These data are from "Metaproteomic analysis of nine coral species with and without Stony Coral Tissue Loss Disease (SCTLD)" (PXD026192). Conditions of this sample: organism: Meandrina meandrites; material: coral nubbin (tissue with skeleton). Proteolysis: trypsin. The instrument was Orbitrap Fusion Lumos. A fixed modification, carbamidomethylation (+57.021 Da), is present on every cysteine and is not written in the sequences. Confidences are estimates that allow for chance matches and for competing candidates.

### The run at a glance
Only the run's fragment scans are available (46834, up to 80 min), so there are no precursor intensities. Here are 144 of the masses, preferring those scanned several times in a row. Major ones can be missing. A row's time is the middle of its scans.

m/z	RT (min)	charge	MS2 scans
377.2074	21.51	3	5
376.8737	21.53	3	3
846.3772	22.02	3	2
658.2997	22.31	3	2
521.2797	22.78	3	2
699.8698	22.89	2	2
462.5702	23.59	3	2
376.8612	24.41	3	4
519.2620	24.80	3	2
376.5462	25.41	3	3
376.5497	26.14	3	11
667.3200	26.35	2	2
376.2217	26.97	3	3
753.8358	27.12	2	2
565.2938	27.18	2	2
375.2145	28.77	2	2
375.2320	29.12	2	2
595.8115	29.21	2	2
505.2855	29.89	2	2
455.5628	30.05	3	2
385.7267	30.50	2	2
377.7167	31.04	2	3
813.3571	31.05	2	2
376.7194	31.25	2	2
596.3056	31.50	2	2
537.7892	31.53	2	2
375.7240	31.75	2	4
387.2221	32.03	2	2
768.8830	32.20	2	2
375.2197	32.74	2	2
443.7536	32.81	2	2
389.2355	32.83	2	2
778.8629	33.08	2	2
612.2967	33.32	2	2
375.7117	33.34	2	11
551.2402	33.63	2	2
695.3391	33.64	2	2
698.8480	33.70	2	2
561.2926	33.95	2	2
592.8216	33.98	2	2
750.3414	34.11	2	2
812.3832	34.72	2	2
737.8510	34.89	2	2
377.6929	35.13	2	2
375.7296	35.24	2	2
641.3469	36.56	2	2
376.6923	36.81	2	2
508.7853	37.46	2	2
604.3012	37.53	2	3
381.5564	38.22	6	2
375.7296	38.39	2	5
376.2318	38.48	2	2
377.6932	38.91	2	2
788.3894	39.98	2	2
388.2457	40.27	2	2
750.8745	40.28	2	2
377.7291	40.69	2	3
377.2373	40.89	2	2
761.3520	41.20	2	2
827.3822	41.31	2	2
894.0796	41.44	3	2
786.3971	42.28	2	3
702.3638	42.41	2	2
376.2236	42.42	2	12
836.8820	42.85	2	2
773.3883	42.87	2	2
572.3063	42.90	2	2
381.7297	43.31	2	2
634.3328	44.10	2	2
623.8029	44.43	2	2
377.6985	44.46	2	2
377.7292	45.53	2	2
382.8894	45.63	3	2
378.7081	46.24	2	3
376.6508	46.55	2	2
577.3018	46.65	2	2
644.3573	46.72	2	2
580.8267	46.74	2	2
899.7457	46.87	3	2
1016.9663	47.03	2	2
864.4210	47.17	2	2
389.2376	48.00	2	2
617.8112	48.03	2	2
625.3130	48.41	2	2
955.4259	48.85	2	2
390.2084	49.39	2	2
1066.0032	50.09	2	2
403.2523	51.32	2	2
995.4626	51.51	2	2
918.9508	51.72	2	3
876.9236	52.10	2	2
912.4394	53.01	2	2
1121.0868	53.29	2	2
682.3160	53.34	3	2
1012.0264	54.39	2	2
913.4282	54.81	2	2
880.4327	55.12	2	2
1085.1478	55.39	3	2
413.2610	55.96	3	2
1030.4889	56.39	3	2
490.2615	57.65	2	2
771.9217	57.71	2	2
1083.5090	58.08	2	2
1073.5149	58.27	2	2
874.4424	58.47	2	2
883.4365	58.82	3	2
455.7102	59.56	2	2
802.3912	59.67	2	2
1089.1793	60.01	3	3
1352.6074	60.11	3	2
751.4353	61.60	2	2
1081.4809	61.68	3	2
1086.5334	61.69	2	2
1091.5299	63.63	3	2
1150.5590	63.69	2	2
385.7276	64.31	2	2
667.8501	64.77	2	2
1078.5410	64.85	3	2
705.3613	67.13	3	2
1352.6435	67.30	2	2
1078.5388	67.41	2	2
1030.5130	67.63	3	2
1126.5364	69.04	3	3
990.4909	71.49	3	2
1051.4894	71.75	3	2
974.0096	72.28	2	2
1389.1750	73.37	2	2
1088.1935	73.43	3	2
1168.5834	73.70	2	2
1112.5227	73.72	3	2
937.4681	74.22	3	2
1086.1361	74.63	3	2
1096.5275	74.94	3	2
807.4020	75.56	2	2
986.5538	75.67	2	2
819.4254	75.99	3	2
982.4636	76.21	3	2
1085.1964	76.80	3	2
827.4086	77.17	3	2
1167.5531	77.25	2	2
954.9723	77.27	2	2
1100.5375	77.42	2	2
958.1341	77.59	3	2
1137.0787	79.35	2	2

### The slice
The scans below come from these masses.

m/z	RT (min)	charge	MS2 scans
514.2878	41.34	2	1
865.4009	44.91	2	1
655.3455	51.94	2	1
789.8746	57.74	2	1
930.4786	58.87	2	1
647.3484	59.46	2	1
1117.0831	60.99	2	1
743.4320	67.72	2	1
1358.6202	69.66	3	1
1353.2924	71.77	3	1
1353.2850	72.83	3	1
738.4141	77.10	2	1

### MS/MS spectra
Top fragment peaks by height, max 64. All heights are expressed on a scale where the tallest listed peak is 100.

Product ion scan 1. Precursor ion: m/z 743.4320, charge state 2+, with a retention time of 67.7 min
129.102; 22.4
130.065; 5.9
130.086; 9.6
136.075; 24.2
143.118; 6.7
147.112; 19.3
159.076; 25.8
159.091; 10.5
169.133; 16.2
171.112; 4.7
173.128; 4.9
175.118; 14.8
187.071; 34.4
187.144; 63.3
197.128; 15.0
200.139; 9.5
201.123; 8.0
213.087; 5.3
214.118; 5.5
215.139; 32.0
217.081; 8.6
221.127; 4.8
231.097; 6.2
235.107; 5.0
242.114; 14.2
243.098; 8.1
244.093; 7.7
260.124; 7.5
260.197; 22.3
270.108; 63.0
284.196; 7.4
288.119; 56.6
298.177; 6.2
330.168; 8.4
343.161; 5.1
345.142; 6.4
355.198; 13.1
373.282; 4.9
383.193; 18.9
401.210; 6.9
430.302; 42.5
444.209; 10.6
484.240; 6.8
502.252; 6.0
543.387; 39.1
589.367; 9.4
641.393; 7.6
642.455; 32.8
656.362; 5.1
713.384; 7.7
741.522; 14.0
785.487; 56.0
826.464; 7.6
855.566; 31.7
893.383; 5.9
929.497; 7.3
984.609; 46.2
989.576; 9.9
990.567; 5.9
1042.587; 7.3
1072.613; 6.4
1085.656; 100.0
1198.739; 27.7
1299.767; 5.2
Best match: DATLTENVVLGLLK
ID confidence: 0.99
Peak identities:
129.102; 22.4 y1-H2O
130.065; 5.9 ?
130.086; 9.6 y1-NH3
136.075; 24.2 ?
143.118; 6.7 internal-LG-CO
147.112; 19.3 y1
159.076; 25.8 a2
159.091; 10.5 ?
169.133; 16.2 ?
171.112; 4.7 internal-LG
173.128; 4.9 ?
175.118; 14.8 ?
187.071; 34.4 b2
187.144; 63.3 internal-TL-CO
197.128; 15.0 internal-TL-H2O
200.139; 9.5 ?
201.123; 8.0 ?
213.087; 5.3 internal-TE-H2O
214.118; 5.5 internal-NV
215.139; 32.0 internal-TL
217.081; 8.6 ?
221.127; 4.8 ?
231.097; 6.2 internal-TE
235.107; 5.0 ?
242.114; 14.2 ?
243.098; 8.1 ?
244.093; 7.7 internal-EN
260.124; 7.5 a3
260.197; 22.3 y2
270.108; 63.0 b3-H2O
284.196; 7.4 internal-LGL
288.119; 56.6 b3
298.177; 6.2 ?
330.168; 8.4 ?
343.161; 5.1 internal-ENV
345.142; 6.4 internal-TEN
355.198; 13.1 ?
373.282; 4.9 y3
383.193; 18.9 b4-H2O
401.210; 6.9 ?
430.302; 42.5 y4
444.209; 10.6 internal-TENV
484.240; 6.8 b5-H2O
502.252; 6.0 b5
543.387; 39.1 y5
589.367; 9.4 ?
641.393; 7.6 y12-H2O++
642.455; 32.8 y6
656.362; 5.1 ?
713.384; 7.7 ?
741.522; 14.0 y7
785.487; 56.0 ?
826.464; 7.6 ?
855.566; 31.7 y8
893.383; 5.9 ?
929.497; 7.3 ?
984.609; 46.2 y9
989.576; 9.9 ?
990.567; 5.9 ?
1042.587; 7.3 ?
1072.613; 6.4 ?
1085.656; 100.0 y10
1198.739; 27.7 y11
1299.767; 5.2 ?

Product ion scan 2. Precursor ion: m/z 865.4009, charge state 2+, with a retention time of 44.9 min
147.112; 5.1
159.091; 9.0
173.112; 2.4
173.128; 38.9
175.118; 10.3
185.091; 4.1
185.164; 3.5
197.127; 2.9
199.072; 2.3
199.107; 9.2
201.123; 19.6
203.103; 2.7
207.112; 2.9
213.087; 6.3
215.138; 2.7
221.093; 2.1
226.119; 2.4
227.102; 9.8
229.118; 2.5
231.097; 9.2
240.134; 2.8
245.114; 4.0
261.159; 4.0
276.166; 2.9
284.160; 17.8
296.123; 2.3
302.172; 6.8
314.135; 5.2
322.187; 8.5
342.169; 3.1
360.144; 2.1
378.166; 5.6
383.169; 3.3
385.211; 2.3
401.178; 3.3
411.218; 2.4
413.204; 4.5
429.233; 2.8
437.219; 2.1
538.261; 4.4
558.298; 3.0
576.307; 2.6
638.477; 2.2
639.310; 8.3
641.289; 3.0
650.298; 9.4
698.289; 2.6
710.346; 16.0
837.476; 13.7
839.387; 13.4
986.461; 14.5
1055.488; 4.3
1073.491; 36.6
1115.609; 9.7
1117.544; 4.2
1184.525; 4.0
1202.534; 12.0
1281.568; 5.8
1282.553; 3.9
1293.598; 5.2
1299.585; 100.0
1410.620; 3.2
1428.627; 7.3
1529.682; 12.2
Best match: SITEPESFEATSEFR
ID confidence: 0.99
Peak identities:
147.112; 5.1 ?
159.091; 9.0 ?
173.112; 2.4 ?
173.128; 38.9 a2
175.118; 10.3 y1
185.091; 4.1 ?
185.164; 3.5 ?
197.127; 2.9 internal-IT-H2O
199.072; 2.3 ?
199.107; 9.2 internal-EP-CO
201.123; 19.6 b2
203.103; 2.7 internal-TE-CO
207.112; 2.9 ?
213.087; 6.3 internal-TE-H2O
215.138; 2.7 internal-IT
221.093; 2.1 ?
226.119; 2.4 ?
227.102; 9.8 internal-EP
229.118; 2.5 ?
231.097; 9.2 internal-TE
240.134; 2.8 ?
245.114; 4.0 ?
261.159; 4.0 ?
276.166; 2.9 ?
284.160; 17.8 b3-H2O
296.123; 2.3 internal-PES-H2O
302.172; 6.8 b3
314.135; 5.2 internal-PES
322.187; 8.5 y2
342.169; 3.1 ?
360.144; 2.1 ?
378.166; 5.6 ?
383.169; 3.3 ?
385.211; 2.3 ?
401.178; 3.3 ?
411.218; 2.4 ?
413.204; 4.5 b4-H2O
429.233; 2.8 ?
437.219; 2.1 ?
538.261; 4.4 y4
558.298; 3.0 ?
576.307; 2.6 ?
638.477; 2.2 ?
639.310; 8.3 y5
641.289; 3.0 y11-H2O++
650.298; 9.4 y11++
698.289; 2.6 ?
710.346; 16.0 y6
837.476; 13.7 ?
839.387; 13.4 y7
986.461; 14.5 y8
1055.488; 4.3 y9-H2O
1073.491; 36.6 y9
1115.609; 9.7 ?
1117.544; 4.2 ?
1184.525; 4.0 y10-H2O
1202.534; 12.0 y10
1281.568; 5.8 y11-H2O
1282.553; 3.9 y11-NH3
1293.598; 5.2 ?
1299.585; 100.0 y11
1410.620; 3.2 y12-H2O
1428.627; 7.3 y12
1529.682; 12.2 y13

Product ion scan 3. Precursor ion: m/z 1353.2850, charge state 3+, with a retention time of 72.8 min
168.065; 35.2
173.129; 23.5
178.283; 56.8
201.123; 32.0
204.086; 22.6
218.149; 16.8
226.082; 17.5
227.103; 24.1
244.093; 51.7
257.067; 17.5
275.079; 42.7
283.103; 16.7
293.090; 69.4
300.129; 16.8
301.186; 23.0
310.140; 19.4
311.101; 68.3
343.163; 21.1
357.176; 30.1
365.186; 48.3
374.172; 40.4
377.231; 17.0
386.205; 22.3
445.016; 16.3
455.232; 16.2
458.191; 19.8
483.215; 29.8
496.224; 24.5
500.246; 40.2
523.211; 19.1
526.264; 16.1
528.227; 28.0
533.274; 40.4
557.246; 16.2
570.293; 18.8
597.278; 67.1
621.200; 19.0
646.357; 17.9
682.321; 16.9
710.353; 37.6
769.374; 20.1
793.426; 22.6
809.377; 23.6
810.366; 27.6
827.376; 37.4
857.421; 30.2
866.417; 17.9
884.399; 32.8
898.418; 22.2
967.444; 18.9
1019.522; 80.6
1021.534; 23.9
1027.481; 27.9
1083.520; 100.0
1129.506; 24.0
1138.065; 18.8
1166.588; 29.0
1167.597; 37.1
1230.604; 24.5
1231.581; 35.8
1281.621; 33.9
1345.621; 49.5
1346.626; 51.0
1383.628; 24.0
Best match: SLGQNPTEAELQDMINEVDADGNGTIDFPEFLTMM[Oxidation]AK
ID confidence: 0.85
Peak identities:
168.065; 35.2 ?
173.129; 23.5 a2
178.283; 56.8 ?
201.123; 32.0 b2
204.086; 22.6 ?
218.149; 16.8 y2
226.082; 17.5 ?
227.103; 24.1 ?
244.093; 51.7 internal-ADG
257.067; 17.5 ?
275.079; 42.7 ?
283.103; 16.7 ?
293.090; 69.4 ?
300.129; 16.8 internal-GQN
301.186; 23.0 y3-CH4SO
310.140; 19.4 ?
311.101; 68.3 ?
343.163; 21.1 internal-NEV
357.176; 30.1 internal-LQD
365.186; 48.3 y3
374.172; 40.4 internal-FPE
377.231; 17.0 ?
386.205; 22.3 b4
445.016; 16.3 ?
455.232; 16.2 ?
458.191; 19.8 internal-NEVD
483.215; 29.8 b5-NH3
496.224; 24.5 y4
500.246; 40.2 b5
523.211; 19.1 ?
526.264; 16.1 ?
528.227; 28.0 internal-PTEAE
533.274; 40.4 y5-CH4SO
557.246; 16.2 ?
570.293; 18.8 ?
597.278; 67.1 y5
621.200; 19.0 ?
646.357; 17.9 y6-CH4SO
682.321; 16.9 ?
710.353; 37.6 y6
769.374; 20.1 ?
793.426; 22.6 y7-CH4SO
809.377; 23.6 b8-H2O
810.366; 27.6 b8-NH3
827.376; 37.4 b8
857.421; 30.2 y7
866.417; 17.9 ?
884.399; 32.8 ?
898.418; 22.2 b9
967.444; 18.9 ?
1019.522; 80.6 y9-CH4SO
1021.534; 23.9 ?
1027.481; 27.9 b10
1083.520; 100.0 y9
1129.506; 24.0 ?
1138.065; 18.8 ?
1166.588; 29.0 y10-CH4SO
1167.597; 37.1 y10-CH4SO M+1
1230.604; 24.5 y10
1231.581; 35.8 ?
1281.621; 33.9 y11-CH4SO
1345.621; 49.5 y11
1346.626; 51.0 y11 M+1
1383.628; 24.0 b13

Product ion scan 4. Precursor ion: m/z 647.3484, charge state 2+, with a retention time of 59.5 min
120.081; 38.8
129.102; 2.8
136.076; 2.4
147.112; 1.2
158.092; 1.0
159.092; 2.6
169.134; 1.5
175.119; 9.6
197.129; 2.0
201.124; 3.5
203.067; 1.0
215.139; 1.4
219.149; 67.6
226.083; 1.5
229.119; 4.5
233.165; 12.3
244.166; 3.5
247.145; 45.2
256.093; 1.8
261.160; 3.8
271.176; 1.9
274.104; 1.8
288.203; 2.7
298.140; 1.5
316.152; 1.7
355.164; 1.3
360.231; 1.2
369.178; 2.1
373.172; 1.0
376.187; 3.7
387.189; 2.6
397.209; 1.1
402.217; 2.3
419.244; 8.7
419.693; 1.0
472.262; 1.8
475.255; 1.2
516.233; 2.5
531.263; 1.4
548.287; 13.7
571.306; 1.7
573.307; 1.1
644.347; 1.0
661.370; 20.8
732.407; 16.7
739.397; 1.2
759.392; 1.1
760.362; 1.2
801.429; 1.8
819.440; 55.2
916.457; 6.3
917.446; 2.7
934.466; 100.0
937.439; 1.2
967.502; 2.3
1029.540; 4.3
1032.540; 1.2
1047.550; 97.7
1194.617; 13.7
Best match: VFIDSAIEMLR
ID confidence: 0.99
Peak identities:
120.081; 38.8 F immonium
129.102; 2.8 ?
136.076; 2.4 ?
147.112; 1.2 ?
158.092; 1.0 y1-NH3
159.092; 2.6 ?
169.134; 1.5 ?
175.119; 9.6 y1
197.129; 2.0 ?
201.124; 3.5 internal-ID-CO
203.067; 1.0 internal-DS
215.139; 1.4 ?
219.149; 67.6 a2
226.083; 1.5 ?
229.119; 4.5 internal-ID
233.165; 12.3 internal-FI-CO
244.166; 3.5 ?
247.145; 45.2 b2
256.093; 1.8 internal-DSA-H2O
261.160; 3.8 internal-FI
271.176; 1.9 y2-NH3
274.104; 1.8 internal-DSA
288.203; 2.7 y2
298.140; 1.5 internal-IDS-H2O
316.152; 1.7 internal-IDS
355.164; 1.3 ?
360.231; 1.2 b3
369.178; 2.1 ?
373.172; 1.0 ?
376.187; 3.7 internal-FID
387.189; 2.6 internal-IDSA
397.209; 1.1 ?
402.217; 2.3 y3-NH3
419.244; 8.7 y3
419.693; 1.0 ?
472.262; 1.8 ?
475.255; 1.2 b4
516.233; 2.5 ?
531.263; 1.4 y4-NH3
548.287; 13.7 y4
571.306; 1.7 ?
573.307; 1.1 ?
644.347; 1.0 y5-NH3
661.370; 20.8 y5
732.407; 16.7 y6
739.397; 1.2 ?
759.392; 1.1 ?
760.362; 1.2 ?
801.429; 1.8 y7-H2O
819.440; 55.2 y7
916.457; 6.3 y8-H2O
917.446; 2.7 y8-NH3
934.466; 100.0 y8
937.439; 1.2 ?
967.502; 2.3 ?
1029.540; 4.3 y9-H2O
1032.540; 1.2 ?
1047.550; 97.7 y9
1194.617; 13.7 y10

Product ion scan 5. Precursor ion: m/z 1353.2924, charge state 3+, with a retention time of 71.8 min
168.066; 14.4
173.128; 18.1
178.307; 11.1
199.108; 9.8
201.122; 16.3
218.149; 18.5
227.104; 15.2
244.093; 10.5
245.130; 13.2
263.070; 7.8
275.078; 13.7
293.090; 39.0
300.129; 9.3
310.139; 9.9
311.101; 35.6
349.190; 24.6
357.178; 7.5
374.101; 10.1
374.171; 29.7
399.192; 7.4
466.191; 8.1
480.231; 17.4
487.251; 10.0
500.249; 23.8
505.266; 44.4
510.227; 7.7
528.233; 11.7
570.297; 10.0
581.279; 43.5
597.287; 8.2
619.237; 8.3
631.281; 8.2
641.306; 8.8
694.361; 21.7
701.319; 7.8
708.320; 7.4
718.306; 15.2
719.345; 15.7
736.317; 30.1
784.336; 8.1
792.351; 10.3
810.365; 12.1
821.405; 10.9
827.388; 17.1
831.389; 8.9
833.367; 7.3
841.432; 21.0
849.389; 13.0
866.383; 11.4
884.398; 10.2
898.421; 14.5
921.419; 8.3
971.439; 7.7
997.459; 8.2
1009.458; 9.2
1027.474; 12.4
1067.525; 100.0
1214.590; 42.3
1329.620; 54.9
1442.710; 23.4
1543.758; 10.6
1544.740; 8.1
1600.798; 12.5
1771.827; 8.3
Same precursor as scan 3. A modification may sit on another residue here, which would move the fragments between the two sites. Shared peaks include that scan's b2, b5, b8, b9, b10 and y2.
Best match: SLGQNPTEAELQDM[Oxidation]INEVDADGNGTIDFPEFLTMMAK
ID confidence: 0.90
Peak identities:
168.066; 14.4 ?
173.128; 18.1 a2
178.307; 11.1 ?
199.108; 9.8 internal-PT
201.122; 16.3 b2
218.149; 18.5 y2
227.104; 15.2 internal-PE
244.093; 10.5 internal-QD
245.130; 13.2 internal-FP
263.070; 7.8 internal-DM[Oxidation]
275.078; 13.7 ?
293.090; 39.0 ?
300.129; 9.3 internal-GQN
310.139; 9.9 ?
311.101; 35.6 ?
349.190; 24.6 y3
357.178; 7.5 internal-LQD
374.101; 10.1 ?
374.171; 29.7 internal-FPE
399.192; 7.4 ?
466.191; 8.1 ?
480.231; 17.4 y4
487.251; 10.0 internal-PEFL
500.249; 23.8 b5
505.266; 44.4 ?
510.227; 7.7 ?
528.233; 11.7 internal-PTEAE
570.297; 10.0 ?
581.279; 43.5 y5
597.287; 8.2 ?
619.237; 8.3 ?
631.281; 8.2 ?
641.306; 8.8 ?
694.361; 21.7 y6
701.319; 7.8 ?
708.320; 7.4 ?
718.306; 15.2 ?
719.345; 15.7 internal-PEFLTM
736.317; 30.1 ?
784.336; 8.1 ?
792.351; 10.3 ?
810.365; 12.1 b8-NH3
821.405; 10.9 ?
827.388; 17.1 b8
831.389; 8.9 ?
833.367; 7.3 ?
841.432; 21.0 y7
849.389; 13.0 y15-NH3++
866.383; 11.4 ?
884.398; 10.2 ?
898.421; 14.5 b9
921.419; 8.3 ?
971.439; 7.7 ?
997.459; 8.2 ?
1009.458; 9.2 b10-H2O
1027.474; 12.4 b10
1067.525; 100.0 y9
1214.590; 42.3 y10
1329.620; 54.9 y11
1442.710; 23.4 y12
1543.758; 10.6 y13
1544.740; 8.1 ?
1600.798; 12.5 y14
1771.827; 8.3 y16

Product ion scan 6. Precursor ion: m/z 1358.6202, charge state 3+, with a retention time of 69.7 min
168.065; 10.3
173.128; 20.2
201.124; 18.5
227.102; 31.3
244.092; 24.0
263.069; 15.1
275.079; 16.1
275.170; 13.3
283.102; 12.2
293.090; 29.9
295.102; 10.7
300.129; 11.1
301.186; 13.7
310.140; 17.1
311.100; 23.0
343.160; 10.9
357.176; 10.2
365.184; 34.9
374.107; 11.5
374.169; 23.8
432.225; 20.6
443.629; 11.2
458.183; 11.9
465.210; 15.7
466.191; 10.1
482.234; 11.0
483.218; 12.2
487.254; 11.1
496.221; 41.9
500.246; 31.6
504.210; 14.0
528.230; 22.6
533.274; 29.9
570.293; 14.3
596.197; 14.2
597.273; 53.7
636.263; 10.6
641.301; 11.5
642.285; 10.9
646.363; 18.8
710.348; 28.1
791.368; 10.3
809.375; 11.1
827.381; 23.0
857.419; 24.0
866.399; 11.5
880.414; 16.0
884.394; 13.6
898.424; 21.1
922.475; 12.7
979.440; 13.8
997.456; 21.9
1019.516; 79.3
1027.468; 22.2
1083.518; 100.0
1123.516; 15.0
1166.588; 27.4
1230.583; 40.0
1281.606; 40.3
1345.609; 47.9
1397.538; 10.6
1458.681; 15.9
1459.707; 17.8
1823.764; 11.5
Against scan 5, this peptide measures about 15.98 Da heavier. Shared peaks include that scan's b2, b5, b8, b9 and b10. Moved by the same mass: scan 5's y4 to 496.221, y5 to 597.273, y6 to 710.348, y7 to 857.419, y9 to 1083.518.
Best match: SLGQNPTEAELQDM[Oxidation]INEVDADGNGTIDFPEFLTMM[Oxidation]AK
ID confidence: 0.90
Peak identities:
168.065; 10.3 ?
173.128; 20.2 a2
201.124; 18.5 b2
227.102; 31.3 internal-PE
244.092; 24.0 internal-QD
263.069; 15.1 internal-DM[Oxidation]
275.079; 16.1 ?
275.170; 13.3 ?
283.102; 12.2 ?
293.090; 29.9 ?
295.102; 10.7 ?
300.129; 11.1 internal-GQN
301.186; 13.7 y3-CH4SO
310.140; 17.1 ?
311.100; 23.0 ?
343.160; 10.9 internal-NEV
357.176; 10.2 internal-LQD
365.184; 34.9 y3
374.107; 11.5 ?
374.169; 23.8 internal-FPE
432.225; 20.6 y4-CH4SO
443.629; 11.2 ?
458.183; 11.9 internal-NEVD
465.210; 15.7 ?
466.191; 10.1 ?
482.234; 11.0 b5-H2O
483.218; 12.2 b5-NH3
487.254; 11.1 internal-PEFL
496.221; 41.9 y4
500.246; 31.6 b5
504.210; 14.0 internal-LQDM[Oxidation]
528.230; 22.6 internal-PTEAE
533.274; 29.9 y5-CH4SO
570.293; 14.3 ?
596.197; 14.2 ?
597.273; 53.7 y5
636.263; 10.6 ?
641.301; 11.5 ?
642.285; 10.9 ?
646.363; 18.8 ?
710.348; 28.1 y6
791.368; 10.3 ?
809.375; 11.1 b8-H2O
827.381; 23.0 b8
857.419; 24.0 y7
866.399; 11.5 ?
880.414; 16.0 b9-H2O
884.394; 13.6 ?
898.424; 21.1 b9
922.475; 12.7 ?
979.440; 13.8 ?
997.456; 21.9 ?
1019.516; 79.3 y9-CH4SO
1027.468; 22.2 b10
1083.518; 100.0 y9
1123.516; 15.0 b11-NH3
1166.588; 27.4 y10-CH4SO
1230.583; 40.0 y10
1281.606; 40.3 y11-CH4SO
1345.609; 47.9 y11
1397.538; 10.6 ?
1458.681; 15.9 y12
1459.707; 17.8 ?
1823.764; 11.5 ?

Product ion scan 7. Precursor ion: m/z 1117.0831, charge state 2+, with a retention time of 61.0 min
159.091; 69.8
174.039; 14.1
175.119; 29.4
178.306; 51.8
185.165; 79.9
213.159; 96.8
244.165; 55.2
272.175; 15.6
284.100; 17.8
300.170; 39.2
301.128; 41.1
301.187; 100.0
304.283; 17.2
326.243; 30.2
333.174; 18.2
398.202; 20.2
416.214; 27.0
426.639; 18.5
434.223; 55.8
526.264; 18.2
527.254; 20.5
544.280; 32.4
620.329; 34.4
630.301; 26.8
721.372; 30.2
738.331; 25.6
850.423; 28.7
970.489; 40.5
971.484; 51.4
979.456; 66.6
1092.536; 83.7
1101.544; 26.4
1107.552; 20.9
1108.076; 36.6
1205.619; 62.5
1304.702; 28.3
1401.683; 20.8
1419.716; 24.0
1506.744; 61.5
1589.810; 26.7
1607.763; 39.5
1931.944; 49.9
Best match: VIIWNTSDVILDETSITGEK
ID confidence: 0.99
Peak identities:
159.091; 69.8 W immonium
174.039; 14.1 ?
175.119; 29.4 ?
178.306; 51.8 ?
185.165; 79.9 a2
213.159; 96.8 b2
244.165; 55.2 ?
272.175; 15.6 internal-IW-CO
284.100; 17.8 ?
300.170; 39.2 internal-IW
301.128; 41.1 internal-WN
301.187; 100.0 ?
304.283; 17.2 ?
326.243; 30.2 b3
333.174; 18.2 y3
398.202; 20.2 ?
416.214; 27.0 y4-H2O
426.639; 18.5 ?
434.223; 55.8 y4
526.264; 18.2 ?
527.254; 20.5 ?
544.280; 32.4 ?
620.329; 34.4 ?
630.301; 26.8 ?
721.372; 30.2 ?
738.331; 25.6 ?
850.423; 28.7 ?
970.489; 40.5 ?
971.484; 51.4 ?
979.456; 66.6 y9
1092.536; 83.7 y10
1101.544; 26.4 ?
1107.552; 20.9 ?
1108.076; 36.6 precursor-H2O++
1205.619; 62.5 y11
1304.702; 28.3 y12
1401.683; 20.8 ?
1419.716; 24.0 y13
1506.744; 61.5 y14
1589.810; 26.7 ?
1607.763; 39.5 ?
1931.944; 49.9 ?

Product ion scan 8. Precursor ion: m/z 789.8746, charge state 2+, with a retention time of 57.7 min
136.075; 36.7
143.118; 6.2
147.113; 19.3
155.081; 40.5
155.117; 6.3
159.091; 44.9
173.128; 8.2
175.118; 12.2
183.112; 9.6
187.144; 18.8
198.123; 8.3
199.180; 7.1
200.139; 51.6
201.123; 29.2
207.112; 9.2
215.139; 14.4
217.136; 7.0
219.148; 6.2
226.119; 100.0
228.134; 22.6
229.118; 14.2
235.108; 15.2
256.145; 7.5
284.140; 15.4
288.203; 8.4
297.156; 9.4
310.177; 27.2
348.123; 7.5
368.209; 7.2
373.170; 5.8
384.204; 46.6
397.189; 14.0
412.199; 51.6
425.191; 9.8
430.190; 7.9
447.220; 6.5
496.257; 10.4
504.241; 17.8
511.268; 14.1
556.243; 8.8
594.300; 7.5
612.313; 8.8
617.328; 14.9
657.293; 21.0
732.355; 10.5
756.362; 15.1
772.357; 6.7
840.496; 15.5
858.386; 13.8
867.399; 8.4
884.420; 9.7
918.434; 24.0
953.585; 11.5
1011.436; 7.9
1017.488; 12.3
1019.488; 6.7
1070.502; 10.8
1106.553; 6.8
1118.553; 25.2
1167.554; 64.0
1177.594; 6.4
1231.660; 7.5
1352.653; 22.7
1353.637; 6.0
Best match: PGAWPWQVTMDYK
ID confidence: 0.99
Peak identities:
136.075; 36.7 Y immonium
143.118; 6.2 ?
147.113; 19.3 y1
155.081; 40.5 b2
155.117; 6.3 ?
159.091; 44.9 W immonium
173.128; 8.2 internal-VT-CO
175.118; 12.2 ?
183.112; 9.6 internal-VT-H2O
187.144; 18.8 ?
198.123; 8.3 a3
199.180; 7.1 ?
200.139; 51.6 internal-QV-CO
201.123; 29.2 internal-VT
207.112; 9.2 ?
215.139; 14.4 ?
217.136; 7.0 ?
219.148; 6.2 ?
226.119; 100.0 b3
228.134; 22.6 internal-QV
229.118; 14.2 ?
235.108; 15.2 ?
256.145; 7.5 internal-WP-CO
284.140; 15.4 internal-WP
288.203; 8.4 ?
297.156; 9.4 ?
310.177; 27.2 y2
348.123; 7.5 internal-TMD
368.209; 7.2 ?
373.170; 5.8 ?
384.204; 46.6 a4
397.189; 14.0 ?
412.199; 51.6 b4
425.191; 9.8 ?
430.190; 7.9 ?
447.220; 6.5 ?
496.257; 10.4 ?
504.241; 17.8 ?
511.268; 14.1 internal-PWQV
556.243; 8.8 y4
594.300; 7.5 ?
612.313; 8.8 internal-PWQVT
617.328; 14.9 ?
657.293; 21.0 y5
732.355; 10.5 ?
756.362; 15.1 y6
772.357; 6.7 ?
840.496; 15.5 ?
858.386; 13.8 ?
867.399; 8.4 y7-NH3
884.420; 9.7 y7
918.434; 24.0 ?
953.585; 11.5 ?
1011.436; 7.9 ?
1017.488; 12.3 ?
1019.488; 6.7 ?
1070.502; 10.8 y8
1106.553; 6.8 ?
1118.553; 25.2 ?
1167.554; 64.0 y9
1177.594; 6.4 ?
1231.660; 7.5 ?
1352.653; 22.7 ?
1353.637; 6.0 y10

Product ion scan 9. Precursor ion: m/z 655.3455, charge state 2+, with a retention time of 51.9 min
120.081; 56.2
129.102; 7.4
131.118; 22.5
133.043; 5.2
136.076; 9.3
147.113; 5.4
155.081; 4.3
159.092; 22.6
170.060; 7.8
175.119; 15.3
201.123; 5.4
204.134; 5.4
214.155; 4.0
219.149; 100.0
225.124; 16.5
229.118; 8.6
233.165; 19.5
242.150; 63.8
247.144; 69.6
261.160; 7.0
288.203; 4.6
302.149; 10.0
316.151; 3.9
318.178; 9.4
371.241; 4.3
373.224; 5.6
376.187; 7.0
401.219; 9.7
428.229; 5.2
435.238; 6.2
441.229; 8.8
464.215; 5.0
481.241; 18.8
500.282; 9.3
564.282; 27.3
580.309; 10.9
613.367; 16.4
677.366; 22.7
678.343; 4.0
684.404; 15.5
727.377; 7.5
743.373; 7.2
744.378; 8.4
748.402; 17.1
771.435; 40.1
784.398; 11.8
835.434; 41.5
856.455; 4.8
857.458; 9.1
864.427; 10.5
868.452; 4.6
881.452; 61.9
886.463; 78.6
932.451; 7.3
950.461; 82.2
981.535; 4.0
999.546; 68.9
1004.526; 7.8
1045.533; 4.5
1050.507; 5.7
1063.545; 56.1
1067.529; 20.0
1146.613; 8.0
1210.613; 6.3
Against scan 4, the neutral mass is about 15.99 Da heavier. Shared peaks include scan 4's b2, y1 and y2. Shifted by that mass: scan 4's y3 to 435.238, y4 to 564.282, y5 to 677.366, y6 to 748.402, y7 to 835.434.
Best match: VFIDSAIEM[Oxidation]LR
ID confidence: 0.99
Peak identities:
120.081; 56.2 F immonium
129.102; 7.4 ?
131.118; 22.5 ?
133.043; 5.2 ?
136.076; 9.3 ?
147.113; 5.4 ?
155.081; 4.3 ?
159.092; 22.6 ?
170.060; 7.8 ?
175.119; 15.3 y1
201.123; 5.4 internal-ID-CO
204.134; 5.4 ?
214.155; 4.0 ?
219.149; 100.0 a2
225.124; 16.5 ?
229.118; 8.6 internal-ID
233.165; 19.5 internal-FI-CO
242.150; 63.8 ?
247.144; 69.6 b2
261.160; 7.0 internal-FI
288.203; 4.6 y2
302.149; 10.0 ?
316.151; 3.9 internal-IDS
318.178; 9.4 ?
371.241; 4.3 y3-CH4SO
373.224; 5.6 ?
376.187; 7.0 internal-FID
401.219; 9.7 ?
428.229; 5.2 ?
435.238; 6.2 y3
441.229; 8.8 ?
464.215; 5.0 ?
481.241; 18.8 ?
500.282; 9.3 y4-CH4SO
564.282; 27.3 y4
580.309; 10.9 ?
613.367; 16.4 y5-CH4SO
677.366; 22.7 y5
678.343; 4.0 ?
684.404; 15.5 y6-CH4SO
727.377; 7.5 ?
743.373; 7.2 ?
744.378; 8.4 ?
748.402; 17.1 y6
771.435; 40.1 y7-CH4SO
784.398; 11.8 ?
835.434; 41.5 y7
856.455; 4.8 ?
857.458; 9.1 ?
864.427; 10.5 ?
868.452; 4.6 ?
881.452; 61.9 ?
886.463; 78.6 y8-CH4SO
932.451; 7.3 y8-H2O
950.461; 82.2 y8
981.535; 4.0 ?
999.546; 68.9 y9-CH4SO
1004.526; 7.8 ?
1045.533; 4.5 y9-H2O
1050.507; 5.7 ?
1063.545; 56.1 y9
1067.529; 20.0 ?
1146.613; 8.0 y10-CH4SO
1210.613; 6.3 y10

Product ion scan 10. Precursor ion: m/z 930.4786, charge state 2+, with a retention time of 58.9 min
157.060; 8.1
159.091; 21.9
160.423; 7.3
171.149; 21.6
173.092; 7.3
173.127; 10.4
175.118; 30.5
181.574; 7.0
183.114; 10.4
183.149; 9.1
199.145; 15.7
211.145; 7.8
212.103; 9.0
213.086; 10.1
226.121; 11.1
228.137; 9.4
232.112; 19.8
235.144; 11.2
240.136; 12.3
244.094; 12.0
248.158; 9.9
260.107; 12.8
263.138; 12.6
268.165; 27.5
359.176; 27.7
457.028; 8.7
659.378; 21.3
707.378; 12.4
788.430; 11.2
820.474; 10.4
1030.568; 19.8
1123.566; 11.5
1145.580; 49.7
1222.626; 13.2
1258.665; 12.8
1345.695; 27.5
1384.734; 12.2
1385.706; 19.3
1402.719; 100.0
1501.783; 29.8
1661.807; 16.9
Best match: VVCVGSIDELEQLSGVR
ID confidence: 0.99
Peak identities:
157.060; 8.1 ?
159.091; 21.9 ?
160.423; 7.3 ?
171.149; 21.6 a2
173.092; 7.3 ?
173.127; 10.4 ?
175.118; 30.5 y1
181.574; 7.0 ?
183.114; 10.4 ?
183.149; 9.1 ?
199.145; 15.7 b2
211.145; 7.8 ?
212.103; 9.0 ?
213.086; 10.1 ?
226.121; 11.1 ?
228.137; 9.4 ?
232.112; 19.8 internal-VC-CO
235.144; 11.2 ?
240.136; 12.3 ?
244.094; 12.0 ?
248.158; 9.9 ?
260.107; 12.8 internal-VC
263.138; 12.6 ?
268.165; 27.5 ?
359.176; 27.7 b3
457.028; 8.7 ?
659.378; 21.3 y6
707.378; 12.4 ?
788.430; 11.2 y7
820.474; 10.4 ?
1030.568; 19.8 y9
1123.566; 11.5 ?
1145.580; 49.7 y10
1222.626; 13.2 ?
1258.665; 12.8 y11
1345.695; 27.5 y12
1384.734; 12.2 y13-H2O
1385.706; 19.3 y13-NH3
1402.719; 100.0 y13
1501.783; 29.8 y14
1661.807; 16.9 y15

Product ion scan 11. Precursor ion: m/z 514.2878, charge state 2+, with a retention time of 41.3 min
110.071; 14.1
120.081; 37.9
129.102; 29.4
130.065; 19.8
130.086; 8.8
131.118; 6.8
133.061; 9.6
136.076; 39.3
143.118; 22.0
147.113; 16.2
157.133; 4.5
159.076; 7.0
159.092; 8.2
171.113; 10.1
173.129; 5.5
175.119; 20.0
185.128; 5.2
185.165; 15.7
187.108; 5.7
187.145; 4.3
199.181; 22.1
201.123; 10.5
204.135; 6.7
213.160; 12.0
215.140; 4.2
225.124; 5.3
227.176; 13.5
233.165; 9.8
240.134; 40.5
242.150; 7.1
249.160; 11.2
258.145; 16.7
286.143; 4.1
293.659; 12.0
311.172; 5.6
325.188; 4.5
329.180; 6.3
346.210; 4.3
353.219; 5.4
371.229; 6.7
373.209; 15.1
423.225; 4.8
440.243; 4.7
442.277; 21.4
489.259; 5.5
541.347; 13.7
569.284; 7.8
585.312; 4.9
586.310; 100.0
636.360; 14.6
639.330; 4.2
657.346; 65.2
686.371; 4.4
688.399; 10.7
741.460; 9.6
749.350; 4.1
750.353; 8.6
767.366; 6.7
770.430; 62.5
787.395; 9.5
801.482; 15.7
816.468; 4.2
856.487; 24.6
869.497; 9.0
Best match: ASVLAPWGAR
ID confidence: 0.99
Peak identities:
110.071; 14.1 ?
120.081; 37.9 ?
129.102; 29.4 ?
130.065; 19.8 ?
130.086; 8.8 ?
131.118; 6.8 ?
133.061; 9.6 ?
136.076; 39.3 ?
143.118; 22.0 ?
147.113; 16.2 ?
157.133; 4.5 internal-LA-CO
159.076; 7.0 b2
159.092; 8.2 W immonium
171.113; 10.1 ?
173.129; 5.5 ?
175.119; 20.0 y1
185.128; 5.2 internal-LA
185.165; 15.7 internal-VL-CO
187.108; 5.7 internal-SV
187.145; 4.3 ?
199.181; 22.1 ?
201.123; 10.5 ?
204.135; 6.7 ?
213.160; 12.0 internal-VL
215.140; 4.2 ?
225.124; 5.3 ?
227.176; 13.5 ?
233.165; 9.8 ?
240.134; 40.5 b3-H2O
242.150; 7.1 ?
249.160; 11.2 ?
258.145; 16.7 b3
286.143; 4.1 ?
293.659; 12.0 y5++
311.172; 5.6 ?
325.188; 4.5 ?
329.180; 6.3 y6++
346.210; 4.3 ?
353.219; 5.4 b4-H2O
371.229; 6.7 b4
373.209; 15.1 ?
423.225; 4.8 ?
440.243; 4.7 ?
442.277; 21.4 ?
489.259; 5.5 y4
541.347; 13.7 ?
569.284; 7.8 y5-NH3
585.312; 4.9 ?
586.310; 100.0 y5
636.360; 14.6 ?
639.330; 4.2 ?
657.346; 65.2 y6
686.371; 4.4 ?
688.399; 10.7 ?
741.460; 9.6 ?
749.350; 4.1 ?
750.353; 8.6 ?
767.366; 6.7 ?
770.430; 62.5 y7
787.395; 9.5 ?
801.482; 15.7 ?
816.468; 4.2 ?
856.487; 24.6 ?
869.497; 9.0 y8

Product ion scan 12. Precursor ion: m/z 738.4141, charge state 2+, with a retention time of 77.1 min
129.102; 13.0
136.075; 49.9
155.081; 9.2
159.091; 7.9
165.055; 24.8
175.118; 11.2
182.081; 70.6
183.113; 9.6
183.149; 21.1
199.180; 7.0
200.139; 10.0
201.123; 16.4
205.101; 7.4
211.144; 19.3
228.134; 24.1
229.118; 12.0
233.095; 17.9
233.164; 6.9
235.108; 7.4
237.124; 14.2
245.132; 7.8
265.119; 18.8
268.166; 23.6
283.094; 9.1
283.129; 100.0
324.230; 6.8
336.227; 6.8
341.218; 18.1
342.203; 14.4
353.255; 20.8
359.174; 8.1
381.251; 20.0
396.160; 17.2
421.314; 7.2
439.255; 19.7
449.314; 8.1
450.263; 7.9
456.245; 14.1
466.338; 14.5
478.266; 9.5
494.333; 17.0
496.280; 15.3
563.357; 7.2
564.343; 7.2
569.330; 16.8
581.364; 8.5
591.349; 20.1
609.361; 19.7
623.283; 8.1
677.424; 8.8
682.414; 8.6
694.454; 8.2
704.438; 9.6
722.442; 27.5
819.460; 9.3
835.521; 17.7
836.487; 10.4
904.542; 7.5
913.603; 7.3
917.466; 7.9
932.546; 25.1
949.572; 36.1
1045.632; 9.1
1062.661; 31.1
Best match: LGPLLDILNLMTY
ID confidence: 0.99
Peak identities:
129.102; 13.0 ?
136.075; 49.9 Y immonium
155.081; 9.2 internal-GP
159.091; 7.9 ?
165.055; 24.8 ?
175.118; 11.2 ?
182.081; 70.6 y1
183.113; 9.6 ?
183.149; 21.1 internal-PL-CO
199.180; 7.0 ?
200.139; 10.0 internal-LN-CO
201.123; 16.4 internal-LD-CO
205.101; 7.4 internal-MT-CO
211.144; 19.3 internal-PL
228.134; 24.1 internal-LN
229.118; 12.0 internal-LD
233.095; 17.9 internal-MT
233.164; 6.9 ?
235.108; 7.4 ?
237.124; 14.2 ?
245.132; 7.8 internal-LM
265.119; 18.8 y2-H2O
268.166; 23.6 b3
283.094; 9.1 ?
283.129; 100.0 y2
324.230; 6.8 internal-PLL
336.227; 6.8 ?
341.218; 18.1 internal-ILN
342.203; 14.4 internal-LLD
353.255; 20.8 a4
359.174; 8.1 internal-NLM
381.251; 20.0 b4
396.160; 17.2 y3-H2O
421.314; 7.2 ?
439.255; 19.7 internal-PLLD
449.314; 8.1 ?
450.263; 7.9 ?
456.245; 14.1 internal-DILN
466.338; 14.5 a5
478.266; 9.5 ?
494.333; 17.0 b5
496.280; 15.3 ?
563.357; 7.2 ?
564.343; 7.2 ?
569.330; 16.8 ?
581.364; 8.5 a6
591.349; 20.1 b6-H2O
609.361; 19.7 b6
623.283; 8.1 y5-H2O
677.424; 8.8 ?
682.414; 8.6 ?
694.454; 8.2 a7
704.438; 9.6 b7-H2O
722.442; 27.5 b7
819.460; 9.3 ?
835.521; 17.7 b8
836.487; 10.4 ?
904.542; 7.5 ?
913.603; 7.3 ?
917.466; 7.9 ?
932.546; 25.1 b9-NH3
949.572; 36.1 b9
1045.632; 9.1 b10-NH3
1062.661; 31.1 b10

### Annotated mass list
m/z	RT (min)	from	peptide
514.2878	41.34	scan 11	ASVLAPWGAR
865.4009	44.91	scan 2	SITEPESFEATSEFR
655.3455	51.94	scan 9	VFIDSAIEM[Oxidation]LR
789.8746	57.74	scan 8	PGAWPWQVTMDYK
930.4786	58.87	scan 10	VVCVGSIDELEQLSGVR
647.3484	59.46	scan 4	VFIDSAIEMLR
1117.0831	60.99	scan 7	VIIWNTSDVILDETSITGEK
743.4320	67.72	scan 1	DATLTENVVLGLLK
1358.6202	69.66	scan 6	SLGQNPTEAELQDM[Oxidation]INEVDADGNGTIDFPEFLTMM[Oxidation]AK
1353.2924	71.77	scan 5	SLGQNPTEAELQDM[Oxidation]INEVDADGNGTIDFPEFLTMMAK
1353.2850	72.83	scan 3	SLGQNPTEAELQDMINEVDADGNGTIDFPEFLTMM[Oxidation]AK
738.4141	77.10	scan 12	LGPLLDILNLMTY